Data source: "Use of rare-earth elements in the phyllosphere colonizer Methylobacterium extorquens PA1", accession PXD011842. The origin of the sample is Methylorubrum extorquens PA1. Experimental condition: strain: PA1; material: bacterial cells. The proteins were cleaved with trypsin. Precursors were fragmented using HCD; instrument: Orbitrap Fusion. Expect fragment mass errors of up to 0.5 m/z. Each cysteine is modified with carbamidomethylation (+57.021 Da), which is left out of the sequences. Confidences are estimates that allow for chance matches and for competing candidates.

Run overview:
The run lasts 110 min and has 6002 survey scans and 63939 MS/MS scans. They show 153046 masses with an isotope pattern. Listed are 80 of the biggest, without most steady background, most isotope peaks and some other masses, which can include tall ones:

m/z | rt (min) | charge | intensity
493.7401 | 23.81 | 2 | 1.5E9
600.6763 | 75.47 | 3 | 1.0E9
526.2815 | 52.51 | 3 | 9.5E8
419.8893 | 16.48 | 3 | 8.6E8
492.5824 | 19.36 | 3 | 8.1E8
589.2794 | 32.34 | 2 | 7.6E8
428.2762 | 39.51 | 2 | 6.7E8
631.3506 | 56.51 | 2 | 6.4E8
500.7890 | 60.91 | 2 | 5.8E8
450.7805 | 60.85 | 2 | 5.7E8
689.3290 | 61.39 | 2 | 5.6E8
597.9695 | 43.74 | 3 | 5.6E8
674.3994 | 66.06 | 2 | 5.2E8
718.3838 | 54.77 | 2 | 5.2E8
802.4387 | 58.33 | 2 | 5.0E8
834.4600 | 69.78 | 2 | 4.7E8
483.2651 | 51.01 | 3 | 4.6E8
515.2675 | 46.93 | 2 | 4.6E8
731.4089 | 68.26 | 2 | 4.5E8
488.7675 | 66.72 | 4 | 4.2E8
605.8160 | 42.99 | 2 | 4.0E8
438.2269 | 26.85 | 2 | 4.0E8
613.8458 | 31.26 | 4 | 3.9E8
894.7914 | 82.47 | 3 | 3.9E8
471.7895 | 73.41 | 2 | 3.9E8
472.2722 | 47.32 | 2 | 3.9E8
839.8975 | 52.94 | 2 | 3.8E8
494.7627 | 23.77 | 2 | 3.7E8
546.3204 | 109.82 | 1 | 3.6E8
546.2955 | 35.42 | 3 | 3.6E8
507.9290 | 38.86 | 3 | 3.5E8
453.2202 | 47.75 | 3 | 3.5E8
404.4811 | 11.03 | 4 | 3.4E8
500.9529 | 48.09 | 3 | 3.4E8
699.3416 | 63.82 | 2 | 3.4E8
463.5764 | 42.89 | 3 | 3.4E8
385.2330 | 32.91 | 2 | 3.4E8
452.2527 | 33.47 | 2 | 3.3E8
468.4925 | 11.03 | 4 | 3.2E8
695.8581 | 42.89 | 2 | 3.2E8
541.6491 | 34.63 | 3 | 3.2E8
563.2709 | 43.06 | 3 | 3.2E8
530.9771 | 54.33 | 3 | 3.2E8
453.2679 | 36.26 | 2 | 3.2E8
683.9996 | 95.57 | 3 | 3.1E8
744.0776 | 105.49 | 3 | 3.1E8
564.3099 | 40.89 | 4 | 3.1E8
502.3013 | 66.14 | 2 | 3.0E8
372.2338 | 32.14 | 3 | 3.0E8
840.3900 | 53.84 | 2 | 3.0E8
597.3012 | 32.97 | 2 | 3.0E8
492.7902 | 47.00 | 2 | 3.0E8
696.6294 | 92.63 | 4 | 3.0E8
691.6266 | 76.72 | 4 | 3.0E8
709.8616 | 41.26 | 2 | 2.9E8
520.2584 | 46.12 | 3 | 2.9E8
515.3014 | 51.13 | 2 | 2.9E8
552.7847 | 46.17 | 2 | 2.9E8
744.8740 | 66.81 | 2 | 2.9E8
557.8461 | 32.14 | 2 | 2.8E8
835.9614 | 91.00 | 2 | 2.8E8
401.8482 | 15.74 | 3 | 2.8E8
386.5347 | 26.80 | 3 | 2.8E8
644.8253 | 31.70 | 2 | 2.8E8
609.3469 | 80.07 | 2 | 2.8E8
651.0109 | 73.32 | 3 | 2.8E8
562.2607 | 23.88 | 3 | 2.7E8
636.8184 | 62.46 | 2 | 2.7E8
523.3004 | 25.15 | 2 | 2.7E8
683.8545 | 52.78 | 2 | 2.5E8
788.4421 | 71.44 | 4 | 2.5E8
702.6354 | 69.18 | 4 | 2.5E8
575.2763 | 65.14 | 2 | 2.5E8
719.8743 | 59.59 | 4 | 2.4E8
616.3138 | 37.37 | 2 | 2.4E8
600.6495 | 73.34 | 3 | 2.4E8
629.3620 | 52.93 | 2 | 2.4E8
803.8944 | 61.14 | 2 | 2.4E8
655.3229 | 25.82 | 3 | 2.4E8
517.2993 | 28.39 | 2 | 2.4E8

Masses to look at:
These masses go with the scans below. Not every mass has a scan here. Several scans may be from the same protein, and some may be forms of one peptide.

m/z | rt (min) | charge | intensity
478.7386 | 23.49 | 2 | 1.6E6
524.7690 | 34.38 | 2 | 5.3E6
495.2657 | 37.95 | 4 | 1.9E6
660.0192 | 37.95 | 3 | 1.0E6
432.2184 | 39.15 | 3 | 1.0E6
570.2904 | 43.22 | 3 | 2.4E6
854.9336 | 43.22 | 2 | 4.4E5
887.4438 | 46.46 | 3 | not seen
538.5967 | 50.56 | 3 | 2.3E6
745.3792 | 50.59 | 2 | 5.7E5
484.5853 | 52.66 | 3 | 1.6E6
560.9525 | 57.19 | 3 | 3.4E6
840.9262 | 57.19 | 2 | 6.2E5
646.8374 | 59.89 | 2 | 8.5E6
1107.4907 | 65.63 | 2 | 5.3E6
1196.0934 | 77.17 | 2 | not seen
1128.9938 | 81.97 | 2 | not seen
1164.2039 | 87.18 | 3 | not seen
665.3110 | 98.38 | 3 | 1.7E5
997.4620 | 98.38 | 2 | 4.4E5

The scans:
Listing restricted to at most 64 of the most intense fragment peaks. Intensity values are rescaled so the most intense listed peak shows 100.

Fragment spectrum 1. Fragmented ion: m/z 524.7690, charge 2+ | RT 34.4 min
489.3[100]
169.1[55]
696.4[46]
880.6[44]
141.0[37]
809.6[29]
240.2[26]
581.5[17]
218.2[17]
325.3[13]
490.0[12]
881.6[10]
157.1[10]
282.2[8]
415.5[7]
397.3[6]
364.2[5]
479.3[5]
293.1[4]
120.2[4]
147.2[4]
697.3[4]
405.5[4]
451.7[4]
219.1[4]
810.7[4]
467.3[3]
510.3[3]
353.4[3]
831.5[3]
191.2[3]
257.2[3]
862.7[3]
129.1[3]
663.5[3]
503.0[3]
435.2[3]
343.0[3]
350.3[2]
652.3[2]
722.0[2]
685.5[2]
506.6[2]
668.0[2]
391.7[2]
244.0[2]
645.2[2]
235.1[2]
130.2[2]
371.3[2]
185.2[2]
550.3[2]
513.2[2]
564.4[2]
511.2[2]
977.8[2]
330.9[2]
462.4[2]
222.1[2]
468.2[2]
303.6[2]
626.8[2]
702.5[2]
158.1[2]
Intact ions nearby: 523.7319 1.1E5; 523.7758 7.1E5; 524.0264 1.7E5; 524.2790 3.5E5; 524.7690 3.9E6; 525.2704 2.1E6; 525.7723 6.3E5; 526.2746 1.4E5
What each peak is: 147.2 [y1], 218.2 [y2], 510.3 [y4], 581.5 [y5], 696.4 [y6], 809.6 [y7], 880.6 [y8], 489.3 [y9^2], 169.1 [b2], 240.2 [b3], 353.4 [b4], 702.5 [b7], 831.5 [b8], 129.1 [y1-H2O], 564.4 [y5-NH3], 141.0 [a2], 325.3 [a4], 697.3 [y6 iso1], 810.7 [y7 iso1], 881.6 [y8 iso1]
Peptide: APAIDAYEAK
Assignment confidence: very high, 99%
Source protein: 3-isopropylmalate dehydratase small subunit (leuD, A9VZG4, Methylorubrum extorquens)

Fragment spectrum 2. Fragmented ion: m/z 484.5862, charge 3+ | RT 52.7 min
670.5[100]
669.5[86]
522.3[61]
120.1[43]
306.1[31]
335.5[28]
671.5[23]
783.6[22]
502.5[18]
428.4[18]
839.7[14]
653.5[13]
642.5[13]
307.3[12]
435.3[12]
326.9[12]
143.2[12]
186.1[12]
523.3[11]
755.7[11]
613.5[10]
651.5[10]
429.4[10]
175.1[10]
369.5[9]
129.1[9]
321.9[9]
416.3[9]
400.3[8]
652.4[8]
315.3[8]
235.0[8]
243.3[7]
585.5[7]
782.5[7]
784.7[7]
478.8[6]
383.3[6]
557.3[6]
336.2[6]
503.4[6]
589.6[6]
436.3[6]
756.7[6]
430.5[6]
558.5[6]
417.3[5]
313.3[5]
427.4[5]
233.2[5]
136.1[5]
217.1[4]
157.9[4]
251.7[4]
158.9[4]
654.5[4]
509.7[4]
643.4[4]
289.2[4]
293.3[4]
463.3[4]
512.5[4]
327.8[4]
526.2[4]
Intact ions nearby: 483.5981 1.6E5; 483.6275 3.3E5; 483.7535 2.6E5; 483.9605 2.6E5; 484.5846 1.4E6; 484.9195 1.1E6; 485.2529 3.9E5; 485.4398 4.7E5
What each peak is: 306.1 [y2], 435.3 [y3], 522.3 [y4], 669.5 [y5], 782.5 [y6], 839.7 [y7], 315.3 [b3], 428.4 [b4], 243.3 [b5^2], 613.5 [b6], 670.5 [b7], 783.6 [b8], 653.5 [b7-NH3], 326.9 [b7-H2O^2], 335.5 [y5^2 or b7^2], 120.1 [Imm-F], 523.3 [y4 iso1], 654.5 [b7-NH3 iso1], 671.5 [b7 iso1], 784.7 [b8 iso1]
Peptide: RTGLGQGLFSEMR
Assignment confidence: very high, 99%
Source protein: 3-isopropylmalate dehydratase small subunit (leuD, A9VZG4, Methylorubrum extorquens)

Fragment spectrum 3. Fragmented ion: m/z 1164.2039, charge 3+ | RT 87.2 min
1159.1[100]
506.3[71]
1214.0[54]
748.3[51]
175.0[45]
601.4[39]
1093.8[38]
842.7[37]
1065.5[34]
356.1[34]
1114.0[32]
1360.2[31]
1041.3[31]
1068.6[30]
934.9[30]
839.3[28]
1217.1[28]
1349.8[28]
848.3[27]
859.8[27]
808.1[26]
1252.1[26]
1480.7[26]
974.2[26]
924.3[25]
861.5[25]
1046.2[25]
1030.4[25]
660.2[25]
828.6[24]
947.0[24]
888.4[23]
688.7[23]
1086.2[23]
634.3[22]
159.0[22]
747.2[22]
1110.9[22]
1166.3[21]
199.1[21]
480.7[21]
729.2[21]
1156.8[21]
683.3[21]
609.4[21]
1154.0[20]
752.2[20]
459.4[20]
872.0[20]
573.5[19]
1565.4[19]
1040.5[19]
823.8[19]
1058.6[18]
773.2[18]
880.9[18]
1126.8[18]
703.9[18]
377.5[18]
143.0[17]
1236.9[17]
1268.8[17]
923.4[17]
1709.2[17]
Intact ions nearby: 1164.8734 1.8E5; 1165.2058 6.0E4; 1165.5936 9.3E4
What each peak is: 175.0 [y1], 506.3 [y4], 634.3 [y5], 748.3 [y6], 480.7 [y8^2], 159.0 [b2], 609.4 [b7-H2O], 861.5 [y7 or b9]
Peptide: TGLGQGLFSEMRYNDDGSENPDFVLNQPAYR
Assignment confidence: high, 90%
Source protein: 3-isopropylmalate dehydratase small subunit (leuD, A9VZG4, Methylorubrum extorquens)

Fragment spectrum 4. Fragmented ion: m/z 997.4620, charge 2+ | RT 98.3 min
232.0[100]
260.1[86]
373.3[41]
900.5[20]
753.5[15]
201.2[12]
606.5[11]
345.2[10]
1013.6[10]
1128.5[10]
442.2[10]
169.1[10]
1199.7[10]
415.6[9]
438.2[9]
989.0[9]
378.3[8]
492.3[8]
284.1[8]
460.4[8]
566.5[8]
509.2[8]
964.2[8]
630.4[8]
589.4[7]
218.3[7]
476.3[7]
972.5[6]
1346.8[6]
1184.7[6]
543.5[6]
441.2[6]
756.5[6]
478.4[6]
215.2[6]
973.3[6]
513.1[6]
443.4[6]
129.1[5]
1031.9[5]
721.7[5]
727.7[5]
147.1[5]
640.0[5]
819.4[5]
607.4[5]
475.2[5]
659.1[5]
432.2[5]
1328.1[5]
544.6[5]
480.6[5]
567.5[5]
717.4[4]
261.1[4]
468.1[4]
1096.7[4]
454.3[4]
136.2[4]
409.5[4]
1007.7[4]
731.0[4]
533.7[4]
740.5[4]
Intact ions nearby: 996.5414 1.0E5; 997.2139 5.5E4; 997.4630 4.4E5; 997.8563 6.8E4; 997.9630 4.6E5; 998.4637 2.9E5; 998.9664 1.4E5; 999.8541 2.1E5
What each peak is: 147.1 [y1], 218.3 [y2], 378.3 [y3], 492.3 [y4], 606.5 [y5], 753.5 [y6], 900.5 [y7], 1013.6 [y8], 1128.5 [y9], 1199.7 [y10], 1346.8 [y11], 717.4 [y12^2], 260.1 [b2], 373.3 [b3], 460.4 [b4], 129.1 [y1-H2O], 201.2 [y2-NH3], 475.2 [y4-NH3], 589.4 [y5-NH3], 442.2 [b4-H2O], 543.5 [b5-H2O], 630.4 [b6-H2O], 232.0 [a2], 345.2 [a3], 432.2 [a4], 607.4 [y5 iso1]
Peptide: CVISTSFADIFFNNCAK
Assignment confidence: very high, 99%
Source protein: 3-isopropylmalate dehydratase small subunit (leuD, A9VZG4, Methylorubrum extorquens)

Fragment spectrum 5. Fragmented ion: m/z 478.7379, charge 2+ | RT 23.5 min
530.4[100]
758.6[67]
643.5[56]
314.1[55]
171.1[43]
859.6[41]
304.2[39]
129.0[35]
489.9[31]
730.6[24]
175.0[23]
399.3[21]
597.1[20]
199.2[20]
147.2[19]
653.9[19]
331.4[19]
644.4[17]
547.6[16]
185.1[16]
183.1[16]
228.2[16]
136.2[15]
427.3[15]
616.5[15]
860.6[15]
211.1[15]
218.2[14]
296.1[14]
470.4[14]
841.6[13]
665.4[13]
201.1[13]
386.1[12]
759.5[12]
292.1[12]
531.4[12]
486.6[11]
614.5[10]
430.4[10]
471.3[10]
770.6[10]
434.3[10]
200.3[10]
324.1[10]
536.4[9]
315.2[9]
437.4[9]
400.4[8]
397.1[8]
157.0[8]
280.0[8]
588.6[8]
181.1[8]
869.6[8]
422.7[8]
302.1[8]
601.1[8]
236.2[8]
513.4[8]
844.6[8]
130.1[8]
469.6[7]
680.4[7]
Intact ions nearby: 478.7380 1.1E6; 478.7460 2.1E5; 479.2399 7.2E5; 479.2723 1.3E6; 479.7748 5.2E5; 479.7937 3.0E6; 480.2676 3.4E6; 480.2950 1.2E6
What each peak is: 304.2 [y2], 530.4 [y4], 643.5 [y5], 758.6 [y6], 859.6 [y7], 430.4 [y7^2], 199.2 [b2], 314.1 [b3], 427.3 [b4], 513.4 [y4-NH3], 171.1 [a2], 531.4 [y4 iso1], 644.4 [y5 iso1], 759.5 [y6 iso1], 860.6 [y7 iso1]
Peptide: PTDLPEER
Assignment confidence: very high, 99%
Source protein: PRC-barrel domain-containing protein (BK022_22635, A0A1S1P1B0, Methylorubrum extorquens)

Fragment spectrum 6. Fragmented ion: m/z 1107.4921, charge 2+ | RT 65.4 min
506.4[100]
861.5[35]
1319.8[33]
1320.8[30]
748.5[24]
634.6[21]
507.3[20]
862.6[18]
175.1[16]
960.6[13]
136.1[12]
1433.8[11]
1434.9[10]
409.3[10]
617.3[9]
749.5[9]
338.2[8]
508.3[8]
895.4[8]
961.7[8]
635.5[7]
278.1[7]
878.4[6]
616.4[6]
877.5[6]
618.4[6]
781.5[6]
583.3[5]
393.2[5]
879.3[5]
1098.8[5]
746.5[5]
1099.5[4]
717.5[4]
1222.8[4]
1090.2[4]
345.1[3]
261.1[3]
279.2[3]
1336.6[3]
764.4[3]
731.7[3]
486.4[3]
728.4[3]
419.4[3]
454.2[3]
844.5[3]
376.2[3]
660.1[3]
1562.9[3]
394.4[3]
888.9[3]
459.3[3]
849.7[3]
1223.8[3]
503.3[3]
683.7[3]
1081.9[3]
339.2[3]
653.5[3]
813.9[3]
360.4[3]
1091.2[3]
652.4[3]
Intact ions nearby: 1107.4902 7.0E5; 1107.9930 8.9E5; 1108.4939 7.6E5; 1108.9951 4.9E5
Against scan 3, the neutral mass is about 1276.62 Da lighter. Recurring here: that scan's y1, y4, y5 and y6.
What each peak is: 175.1 [y1], 338.2 [y2], 409.3 [y3], 506.4 [y4], 634.6 [y5], 748.5 [y6], 861.5 [y7], 960.6 [y8], 1222.8 [y10], 1319.8 [y11], 1433.8 [y12], 717.5 [y12^2], 1562.9 [y13], 278.1 [b2], 393.2 [b3], 508.3 [b4], 652.4 [b6], 895.4 [b8], 616.4 [y5-H2O], 617.3 [y5-NH3], 844.5 [y7-NH3], 261.1 [b2-NH3], 376.2 [b3-NH3], 764.4 [b7-NH3], 877.5 [b8-H2O], 878.4 [b8-NH3], 1336.6 [b12-NH3], 507.3 [y4 iso1], 635.5 [y5 iso1], 749.5 [y6 iso1], 862.6 [y7 iso1], 961.7 [y8 iso1], 1223.8 [y10 iso1], 1320.8 [y11 iso1], 1434.9 [y12 iso1]
Peptide: YNDDGSENPDFVLNQPAYR
Assignment confidence: very high, 99%
Source protein: 3-isopropylmalate dehydratase small subunit (leuD, A9VZG4, Methylorubrum extorquens)

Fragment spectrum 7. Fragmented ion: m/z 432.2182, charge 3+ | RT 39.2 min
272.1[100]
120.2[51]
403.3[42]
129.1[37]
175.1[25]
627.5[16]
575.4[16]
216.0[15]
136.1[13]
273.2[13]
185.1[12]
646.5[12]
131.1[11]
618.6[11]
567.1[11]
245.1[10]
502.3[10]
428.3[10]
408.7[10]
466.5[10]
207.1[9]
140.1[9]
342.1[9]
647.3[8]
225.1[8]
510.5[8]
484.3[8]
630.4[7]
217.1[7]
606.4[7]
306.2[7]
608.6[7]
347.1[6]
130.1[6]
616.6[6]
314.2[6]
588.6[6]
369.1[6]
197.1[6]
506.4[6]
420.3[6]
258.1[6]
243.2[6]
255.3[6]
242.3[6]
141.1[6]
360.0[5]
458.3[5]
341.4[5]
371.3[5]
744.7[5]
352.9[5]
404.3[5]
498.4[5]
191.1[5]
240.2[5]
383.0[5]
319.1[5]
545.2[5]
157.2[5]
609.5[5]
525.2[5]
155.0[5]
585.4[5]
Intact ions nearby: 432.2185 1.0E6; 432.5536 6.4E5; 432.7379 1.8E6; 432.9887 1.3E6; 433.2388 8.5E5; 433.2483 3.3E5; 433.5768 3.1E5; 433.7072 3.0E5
What each peak is: 175.1 [y1], 567.1 [y5], 258.1 [b2], 272.1 [b5^2], 408.7 [b8^2], 342.1 [b3-NH3], 120.2 [Imm-F]
Peptide: EQTALQGSSFAR
Assignment confidence: very low, 30%
Source protein: DisA/LigA helix-hairpin-helix motif domain-containing protein (TK0001_0657, A0A2N9AIT1, Methylorubrum extorquens), if the peptide is right

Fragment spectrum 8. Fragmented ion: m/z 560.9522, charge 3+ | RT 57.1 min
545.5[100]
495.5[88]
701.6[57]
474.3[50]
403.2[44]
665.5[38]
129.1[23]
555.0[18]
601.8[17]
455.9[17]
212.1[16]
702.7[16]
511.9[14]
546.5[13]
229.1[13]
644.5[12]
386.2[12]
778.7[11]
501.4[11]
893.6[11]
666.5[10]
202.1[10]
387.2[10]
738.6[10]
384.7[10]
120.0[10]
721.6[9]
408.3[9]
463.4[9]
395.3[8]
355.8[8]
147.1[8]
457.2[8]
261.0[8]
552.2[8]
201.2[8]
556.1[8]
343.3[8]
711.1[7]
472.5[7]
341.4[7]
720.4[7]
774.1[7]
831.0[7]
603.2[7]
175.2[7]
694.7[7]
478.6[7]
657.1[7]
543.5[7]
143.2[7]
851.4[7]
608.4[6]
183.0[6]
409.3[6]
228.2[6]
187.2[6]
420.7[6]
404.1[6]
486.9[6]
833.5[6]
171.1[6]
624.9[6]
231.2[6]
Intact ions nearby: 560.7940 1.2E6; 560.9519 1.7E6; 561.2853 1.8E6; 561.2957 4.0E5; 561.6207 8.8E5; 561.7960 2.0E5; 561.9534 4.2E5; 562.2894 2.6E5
What each peak is: 175.2 [y1], 403.2 [y3], 474.3 [y4], 545.5 [y5], 644.5 [y6], 701.6 [y7], 472.5 [y9^2], 711.1 [y13^2], 738.6 [b6], 851.4 [b7], 463.4 [y9-H2O^2], 120.0 [Imm-F], 404.1 [y3 iso1], 546.5 [y5 iso1], 702.7 [y7 iso1]
Peptide: MEKFTTLEGVAAPMR
Assignment confidence: very high, 99%
Source protein: 3-isopropylmalate dehydratase small subunit (leuD, A9VZG4, Methylorubrum extorquens)

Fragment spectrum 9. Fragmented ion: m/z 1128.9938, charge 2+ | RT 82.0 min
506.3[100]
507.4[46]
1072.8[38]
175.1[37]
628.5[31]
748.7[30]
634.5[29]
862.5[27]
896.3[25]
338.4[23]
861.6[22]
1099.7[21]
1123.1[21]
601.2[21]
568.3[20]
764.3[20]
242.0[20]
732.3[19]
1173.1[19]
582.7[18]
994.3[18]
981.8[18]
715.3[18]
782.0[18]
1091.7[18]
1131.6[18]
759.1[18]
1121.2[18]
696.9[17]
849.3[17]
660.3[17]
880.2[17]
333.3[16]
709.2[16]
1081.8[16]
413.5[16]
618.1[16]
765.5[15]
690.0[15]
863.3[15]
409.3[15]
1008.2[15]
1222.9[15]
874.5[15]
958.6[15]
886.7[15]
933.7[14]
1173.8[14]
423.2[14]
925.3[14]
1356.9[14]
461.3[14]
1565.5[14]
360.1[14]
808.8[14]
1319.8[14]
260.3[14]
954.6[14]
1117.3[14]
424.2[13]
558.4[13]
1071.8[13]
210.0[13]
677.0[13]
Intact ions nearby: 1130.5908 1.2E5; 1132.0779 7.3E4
Compared with scan 6, this peptide measures about 43.00 Da heavier. The peaks in common include scan 6's y2, y3, y4, y5, y6, y7, y10 and y11.
What each peak is: 175.1 [y1], 338.4 [y2], 409.3 [y3], 506.3 [y4], 634.5 [y5], 748.7 [y6], 861.6 [y7], 1222.9 [y10], 1319.8 [y11], 782.0 [y13^2], 507.4 [y4 iso1]
Peptide: (carb)-YNDDGSENPDFVLNQPAYR
Assignment confidence: moderate, 80%
Source protein: 3-isopropylmalate dehydratase small subunit (leuD, A9VZG4, Methylorubrum extorquens), if the peptide is right

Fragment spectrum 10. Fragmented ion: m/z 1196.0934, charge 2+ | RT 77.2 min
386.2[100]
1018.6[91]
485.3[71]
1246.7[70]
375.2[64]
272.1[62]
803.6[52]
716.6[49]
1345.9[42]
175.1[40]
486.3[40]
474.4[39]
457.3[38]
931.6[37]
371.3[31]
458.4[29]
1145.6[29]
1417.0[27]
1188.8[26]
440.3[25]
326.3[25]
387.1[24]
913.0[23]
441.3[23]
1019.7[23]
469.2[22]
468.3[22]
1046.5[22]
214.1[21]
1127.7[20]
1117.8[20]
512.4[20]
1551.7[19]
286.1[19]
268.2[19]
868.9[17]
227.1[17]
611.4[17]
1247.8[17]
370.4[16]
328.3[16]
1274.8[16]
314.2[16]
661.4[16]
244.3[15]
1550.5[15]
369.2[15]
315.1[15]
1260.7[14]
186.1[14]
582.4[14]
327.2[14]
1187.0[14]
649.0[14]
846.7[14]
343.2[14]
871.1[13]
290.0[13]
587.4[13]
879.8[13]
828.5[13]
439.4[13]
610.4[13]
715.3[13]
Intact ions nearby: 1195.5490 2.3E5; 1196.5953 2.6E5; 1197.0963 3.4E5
What each peak is: 375.2 [y3], 474.4 [y4], 716.6 [y8], 803.6 [y9], 931.6 [y11], 1018.6 [y12], 1117.8 [y13], 1246.7 [y14], 1345.9 [y15], 1417.0 [y16], 290.0 [b3], 846.7 [b8], 1046.5 [b10], 1145.6 [b11], 1274.8 [b12], 272.1 [b3-H2O], 371.3 [b4-H2O], 587.4 [b6-NH3], 715.3 [b7-H2O], 828.5 [b8-H2O], 1127.7 [b11-H2O], 175.1 [y1 or a2], 1019.7 [y12 iso1], 1247.8 [y14 iso1]
Peptide: MASVQSELEAVEVSGASGGGAVTVR
Assignment confidence: very high, 99%
Source protein: Nucleoid-associated protein BK022_10135 (BK022_10135, A0A1S1P191, Methylorubrum extorquens)

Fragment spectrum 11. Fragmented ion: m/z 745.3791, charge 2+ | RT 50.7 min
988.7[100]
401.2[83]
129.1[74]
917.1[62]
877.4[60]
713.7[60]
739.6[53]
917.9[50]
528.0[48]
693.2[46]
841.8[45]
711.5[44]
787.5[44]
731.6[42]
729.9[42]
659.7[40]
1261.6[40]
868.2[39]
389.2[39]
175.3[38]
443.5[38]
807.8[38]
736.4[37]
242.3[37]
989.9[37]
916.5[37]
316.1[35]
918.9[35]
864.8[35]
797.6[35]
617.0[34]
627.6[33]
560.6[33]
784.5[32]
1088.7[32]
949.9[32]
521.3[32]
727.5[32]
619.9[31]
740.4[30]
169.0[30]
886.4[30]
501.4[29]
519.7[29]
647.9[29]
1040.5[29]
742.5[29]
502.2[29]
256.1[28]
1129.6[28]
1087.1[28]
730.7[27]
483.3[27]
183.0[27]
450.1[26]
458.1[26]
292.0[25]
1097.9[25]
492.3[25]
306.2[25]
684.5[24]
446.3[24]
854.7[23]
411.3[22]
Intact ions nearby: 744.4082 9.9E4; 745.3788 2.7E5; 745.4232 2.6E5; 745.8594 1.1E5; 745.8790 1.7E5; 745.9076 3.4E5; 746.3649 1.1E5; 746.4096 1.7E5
What each peak is: 175.3 [y1], 446.3 [y4], 659.7 [y6], 988.7 [y9], 1261.6 [y12], 316.1 [b3], 742.5 [b7-H2O], 736.4 [p-H2O^2], 989.9 [y9 iso1]
Peptide: LDSSVEEANVALSR
Assignment confidence: very high, 99%
Source protein: Uncharacterized protein (TK0001_3467, A0A2N9ARX1, Methylorubrum extorquens)

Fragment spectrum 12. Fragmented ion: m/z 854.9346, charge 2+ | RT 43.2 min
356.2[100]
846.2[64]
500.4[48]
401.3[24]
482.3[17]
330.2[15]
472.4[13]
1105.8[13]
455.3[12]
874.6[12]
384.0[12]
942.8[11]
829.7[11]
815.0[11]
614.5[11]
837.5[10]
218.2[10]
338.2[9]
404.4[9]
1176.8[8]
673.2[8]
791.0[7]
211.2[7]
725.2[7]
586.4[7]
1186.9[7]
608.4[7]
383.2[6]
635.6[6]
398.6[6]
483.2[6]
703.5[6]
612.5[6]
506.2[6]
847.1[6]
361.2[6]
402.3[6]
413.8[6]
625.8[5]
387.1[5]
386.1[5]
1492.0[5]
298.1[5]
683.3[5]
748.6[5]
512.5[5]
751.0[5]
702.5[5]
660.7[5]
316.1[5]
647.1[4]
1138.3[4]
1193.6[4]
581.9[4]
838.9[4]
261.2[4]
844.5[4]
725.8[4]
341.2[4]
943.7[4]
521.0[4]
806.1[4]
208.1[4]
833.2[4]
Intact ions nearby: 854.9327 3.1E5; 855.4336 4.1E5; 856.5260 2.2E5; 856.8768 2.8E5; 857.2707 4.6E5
What each peak is: 218.2 [y2], 404.4 [y4], 614.5 [y6], 829.7 [y8], 942.8 [y9], 1105.8 [y10], 1176.8 [y11], 1492.0 [b14], 500.4 [y5-NH3], 586.4 [b6-H2O], 846.2 [p-H2O^2], 943.7 [y9 iso1]
Peptide: EGGCEAYLSKPISVAK
Assignment confidence: high, 90%
Source protein: Response regulator (BK022_20790, A0A1S1P5L4, Methylorubrum extorquens)

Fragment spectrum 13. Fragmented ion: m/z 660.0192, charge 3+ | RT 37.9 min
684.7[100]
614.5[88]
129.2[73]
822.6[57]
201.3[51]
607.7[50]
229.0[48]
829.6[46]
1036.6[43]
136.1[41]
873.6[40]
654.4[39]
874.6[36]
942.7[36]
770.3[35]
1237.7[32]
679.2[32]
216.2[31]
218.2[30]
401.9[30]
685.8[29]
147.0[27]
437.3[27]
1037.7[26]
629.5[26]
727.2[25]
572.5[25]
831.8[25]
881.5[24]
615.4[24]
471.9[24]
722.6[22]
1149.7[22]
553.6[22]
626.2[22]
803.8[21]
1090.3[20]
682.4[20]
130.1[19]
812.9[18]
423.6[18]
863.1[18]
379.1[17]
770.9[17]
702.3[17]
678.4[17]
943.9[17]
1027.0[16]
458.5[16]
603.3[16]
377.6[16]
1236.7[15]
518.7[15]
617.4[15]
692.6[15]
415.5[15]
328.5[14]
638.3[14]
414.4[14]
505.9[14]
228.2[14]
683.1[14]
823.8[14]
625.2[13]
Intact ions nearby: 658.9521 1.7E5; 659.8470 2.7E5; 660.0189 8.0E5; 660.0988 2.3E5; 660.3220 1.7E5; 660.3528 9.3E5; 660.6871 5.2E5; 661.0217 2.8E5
Relative to scan 12, this peptide measures about 269.18 Da heavier. Shared peaks include that scan's y2, y6, y8 and y9.
What each peak is: 147.0 [y1], 218.2 [y2], 614.5 [y6], 829.6 [y8], 415.5 [y8^2], 942.7 [y9], 471.9 [y9^2], 553.6 [y10^2], 229.0 [b4^2], 401.9 [b7^2], 873.6 [b8], 437.3 [b8^2], 1036.6 [b9], 1149.7 [b10], 1236.7 [b11], 683.1 [b12^2], 831.8 [b15^2], 129.2 [y1-H2O], 722.6 [b13-H2O^2], 822.6 [b15-H2O^2], 654.4 [p-H2O^3], 136.1 [Imm-Y], 615.4 [y6 iso1], 943.9 [y9 iso1], 1037.7 [b9 iso1]
Peptide: IREGGCEAYLSKPISVAK
Assignment confidence: very high, 99%
Source protein: Response regulator (BK022_20790, A0A1S1P5L4, Methylorubrum extorquens)

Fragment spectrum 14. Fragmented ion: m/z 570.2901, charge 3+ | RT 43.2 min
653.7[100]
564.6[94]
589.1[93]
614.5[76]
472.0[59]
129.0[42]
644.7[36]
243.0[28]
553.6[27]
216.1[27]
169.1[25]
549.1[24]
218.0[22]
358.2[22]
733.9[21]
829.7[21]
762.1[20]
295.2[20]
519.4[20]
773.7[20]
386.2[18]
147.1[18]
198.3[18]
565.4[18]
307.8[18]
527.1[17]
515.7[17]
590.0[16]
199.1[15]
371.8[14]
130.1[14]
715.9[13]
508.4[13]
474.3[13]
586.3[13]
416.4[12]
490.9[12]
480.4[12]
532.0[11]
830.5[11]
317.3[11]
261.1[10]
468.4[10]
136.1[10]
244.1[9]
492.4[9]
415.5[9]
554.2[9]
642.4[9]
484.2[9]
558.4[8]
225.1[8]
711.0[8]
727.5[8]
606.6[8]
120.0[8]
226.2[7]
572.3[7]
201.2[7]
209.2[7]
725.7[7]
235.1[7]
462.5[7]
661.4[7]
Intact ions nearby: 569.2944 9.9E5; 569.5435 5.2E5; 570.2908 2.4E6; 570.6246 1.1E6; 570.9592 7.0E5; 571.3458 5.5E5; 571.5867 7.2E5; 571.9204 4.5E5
Same neutral mass as scan 12, at another charge and at about the same time. The peaks in common include scan 12's y2, y6 and y8.
What each peak is: 147.1 [y1], 218.0 [y2], 317.3 [y3], 614.5 [y6], 829.7 [y8], 415.5 [y8^2], 472.0 [y9^2], 553.6 [y10^2], 589.1 [y11^2], 762.1 [y14^2], 484.2 [b9^2], 129.0 [y1-H2O], 201.2 [y2-NH3], 169.1 [b2-H2O], 586.3 [b6-H2O], 216.1 [a3], 386.2 [b4-H2O or y4-H2O], 653.7 [y12^2 or b12^2], 564.6 [p-H2O^3], 136.1 [Imm-Y], 830.5 [y8 iso1]
Peptide: EGGCEAYLSKPISVAK
Assignment confidence: very high, 99%
Source protein: Response regulator (BK022_20790, A0A1S1P5L4, Methylorubrum extorquens)

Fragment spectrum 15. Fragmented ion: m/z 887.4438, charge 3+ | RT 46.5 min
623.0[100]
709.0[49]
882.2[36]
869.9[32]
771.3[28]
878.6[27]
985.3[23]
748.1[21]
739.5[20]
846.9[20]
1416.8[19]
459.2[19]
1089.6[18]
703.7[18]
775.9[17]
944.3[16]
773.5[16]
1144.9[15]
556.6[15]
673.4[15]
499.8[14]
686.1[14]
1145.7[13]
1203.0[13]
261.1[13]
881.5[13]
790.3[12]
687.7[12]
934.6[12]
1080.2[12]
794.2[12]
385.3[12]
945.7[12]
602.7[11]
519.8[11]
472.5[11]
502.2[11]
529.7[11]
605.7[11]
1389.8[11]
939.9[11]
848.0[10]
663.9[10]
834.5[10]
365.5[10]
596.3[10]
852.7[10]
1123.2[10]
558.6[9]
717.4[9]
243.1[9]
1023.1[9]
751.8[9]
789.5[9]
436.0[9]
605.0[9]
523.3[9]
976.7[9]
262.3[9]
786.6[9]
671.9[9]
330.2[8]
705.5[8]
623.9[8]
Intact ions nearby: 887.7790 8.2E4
What each peak is: 502.2 [y4], 789.5 [y7], 1416.8 [y14], 709.0 [y14^2], 944.3 [y18^2], 673.4 [b6], 623.0 [b11^2], 794.2 [b15^2], 1080.2 [b21^2], 1144.9 [b22^2], 881.5 [p-H2O^3], 882.2 [p-NH3^3]
Peptide: AYRKPGTLELDPTSGEGVATDETPR
Assignment confidence: high, 90%
Source protein: PRC-barrel domain-containing protein (BK022_22635, A0A1S1P1B0, Methylorubrum extorquens)

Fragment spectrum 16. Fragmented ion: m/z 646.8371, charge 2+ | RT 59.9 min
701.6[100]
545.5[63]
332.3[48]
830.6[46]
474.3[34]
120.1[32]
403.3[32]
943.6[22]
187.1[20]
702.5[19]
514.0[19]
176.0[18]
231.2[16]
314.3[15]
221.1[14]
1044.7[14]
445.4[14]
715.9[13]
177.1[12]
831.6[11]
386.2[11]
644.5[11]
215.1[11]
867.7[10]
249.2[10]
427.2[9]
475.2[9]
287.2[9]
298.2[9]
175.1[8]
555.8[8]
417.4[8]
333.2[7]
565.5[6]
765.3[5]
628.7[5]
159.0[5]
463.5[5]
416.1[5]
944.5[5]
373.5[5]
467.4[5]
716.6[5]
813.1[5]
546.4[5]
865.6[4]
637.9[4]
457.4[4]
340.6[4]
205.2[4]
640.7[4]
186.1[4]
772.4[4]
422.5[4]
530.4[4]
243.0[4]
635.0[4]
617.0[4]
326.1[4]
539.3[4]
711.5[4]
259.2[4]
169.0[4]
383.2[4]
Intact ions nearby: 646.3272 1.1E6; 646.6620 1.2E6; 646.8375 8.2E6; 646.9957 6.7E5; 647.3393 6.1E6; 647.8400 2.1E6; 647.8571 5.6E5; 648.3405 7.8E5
Compared with scan 8, the neutral mass is about 388.18 Da lighter. Recurring here: that scan's y1, y3, y4, y5, y6 and y7.
What each peak is: 175.1 [y1], 403.3 [y3], 474.3 [y4], 545.5 [y5], 644.5 [y6], 701.6 [y7], 830.6 [y8], 416.1 [y8^2], 943.6 [y9], 1044.7 [y10], 249.2 [b2], 386.2 [y3-NH3], 457.4 [y4-NH3], 514.0 [y10-H2O^2], 231.2 [b2-H2O], 332.3 [b3-H2O], 445.4 [b4-H2O], 221.1 [a2], 475.2 [y4 iso1], 546.4 [y5 iso1], 702.5 [y7 iso1], 831.6 [y8 iso1], 944.5 [y9 iso1]
Peptide: FTTLEGVAAPMR
Assignment confidence: very high, 99%
Source protein: 3-isopropylmalate dehydratase small subunit (leuD, A9VZG4, Methylorubrum extorquens)

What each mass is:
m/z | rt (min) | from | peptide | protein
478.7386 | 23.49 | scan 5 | PTDLPEER | PRC-barrel domain-containing protein (A0A1S1P1B0)
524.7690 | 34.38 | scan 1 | APAIDAYEAK | leuD
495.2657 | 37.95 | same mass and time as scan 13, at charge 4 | IREGGCEAYLSKPISVAK | Response regulator (A0A1S1P5L4)
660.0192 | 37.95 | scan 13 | IREGGCEAYLSKPISVAK | Response regulator (A0A1S1P5L4)
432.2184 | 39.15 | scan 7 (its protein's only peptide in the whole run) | EQTALQGSSFAR (only a guess) | DisA/LigA helix-hairpin-helix motif domain-containing protein (A0A2N9AIT1), if the peptide is right (rests on one peptide)
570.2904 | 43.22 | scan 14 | EGGCEAYLSKPISVAK | Response regulator (A0A1S1P5L4)
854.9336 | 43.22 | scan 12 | EGGCEAYLSKPISVAK | Response regulator (A0A1S1P5L4)
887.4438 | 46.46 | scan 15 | AYRKPGTLELDPTSGEGVATDETPR | PRC-barrel domain-containing protein (A0A1S1P1B0)
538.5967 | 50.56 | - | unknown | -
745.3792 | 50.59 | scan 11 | LDSSVEEANVALSR | Uncharacterized protein (A0A2N9ARX1)
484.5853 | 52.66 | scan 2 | RTGLGQGLFSEMR | leuD
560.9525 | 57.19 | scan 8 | MEKFTTLEGVAAPMR | leuD
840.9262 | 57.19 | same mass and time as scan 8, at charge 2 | MEKFTTLEGVAAPMR | leuD
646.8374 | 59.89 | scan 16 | FTTLEGVAAPMR | leuD
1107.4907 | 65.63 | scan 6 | YNDDGSENPDFVLNQPAYR | leuD
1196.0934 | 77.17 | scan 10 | MASVQSELEAVEVSGASGGGAVTVR | Nucleoid-associated protein BK022_10135 (A0A1S1P191)
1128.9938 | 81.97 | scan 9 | (carb)-YNDDGSENPDFVLNQPAYR (uncertain) | leuD, if the peptide is right
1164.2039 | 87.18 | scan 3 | TGLGQGLFSEMRYNDDGSENPDFVLNQPAYR | leuD
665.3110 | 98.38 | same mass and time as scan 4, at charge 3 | CVISTSFADIFFNNCAK | leuD
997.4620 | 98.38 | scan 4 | CVISTSFADIFFNNCAK | leuD

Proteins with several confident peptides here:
- Scans 1, 2, 3, 4, 6, 8 and 16: 7 peptides of 3-isopropylmalate dehydratase small subunit (leuD, A9VZG4, Methylorubrum extorquens). These scans cover residues 1-15, 35-66, 97-113 and 185-194 of its 201 residues. Scan 9 may belong here too.
- Scans 5 and 15: 2 peptides of PRC-barrel domain-containing protein (BK022_22635, A0A1S1P1B0, Methylorubrum extorquens). These scans cover residues 2-34 of its 146 residues.
- Scans 12, 13 and 14: 2 peptides of Response regulator (BK022_20790, A0A1S1P5L4, Methylorubrum extorquens). These scans cover residues 94-111 of its 126 residues.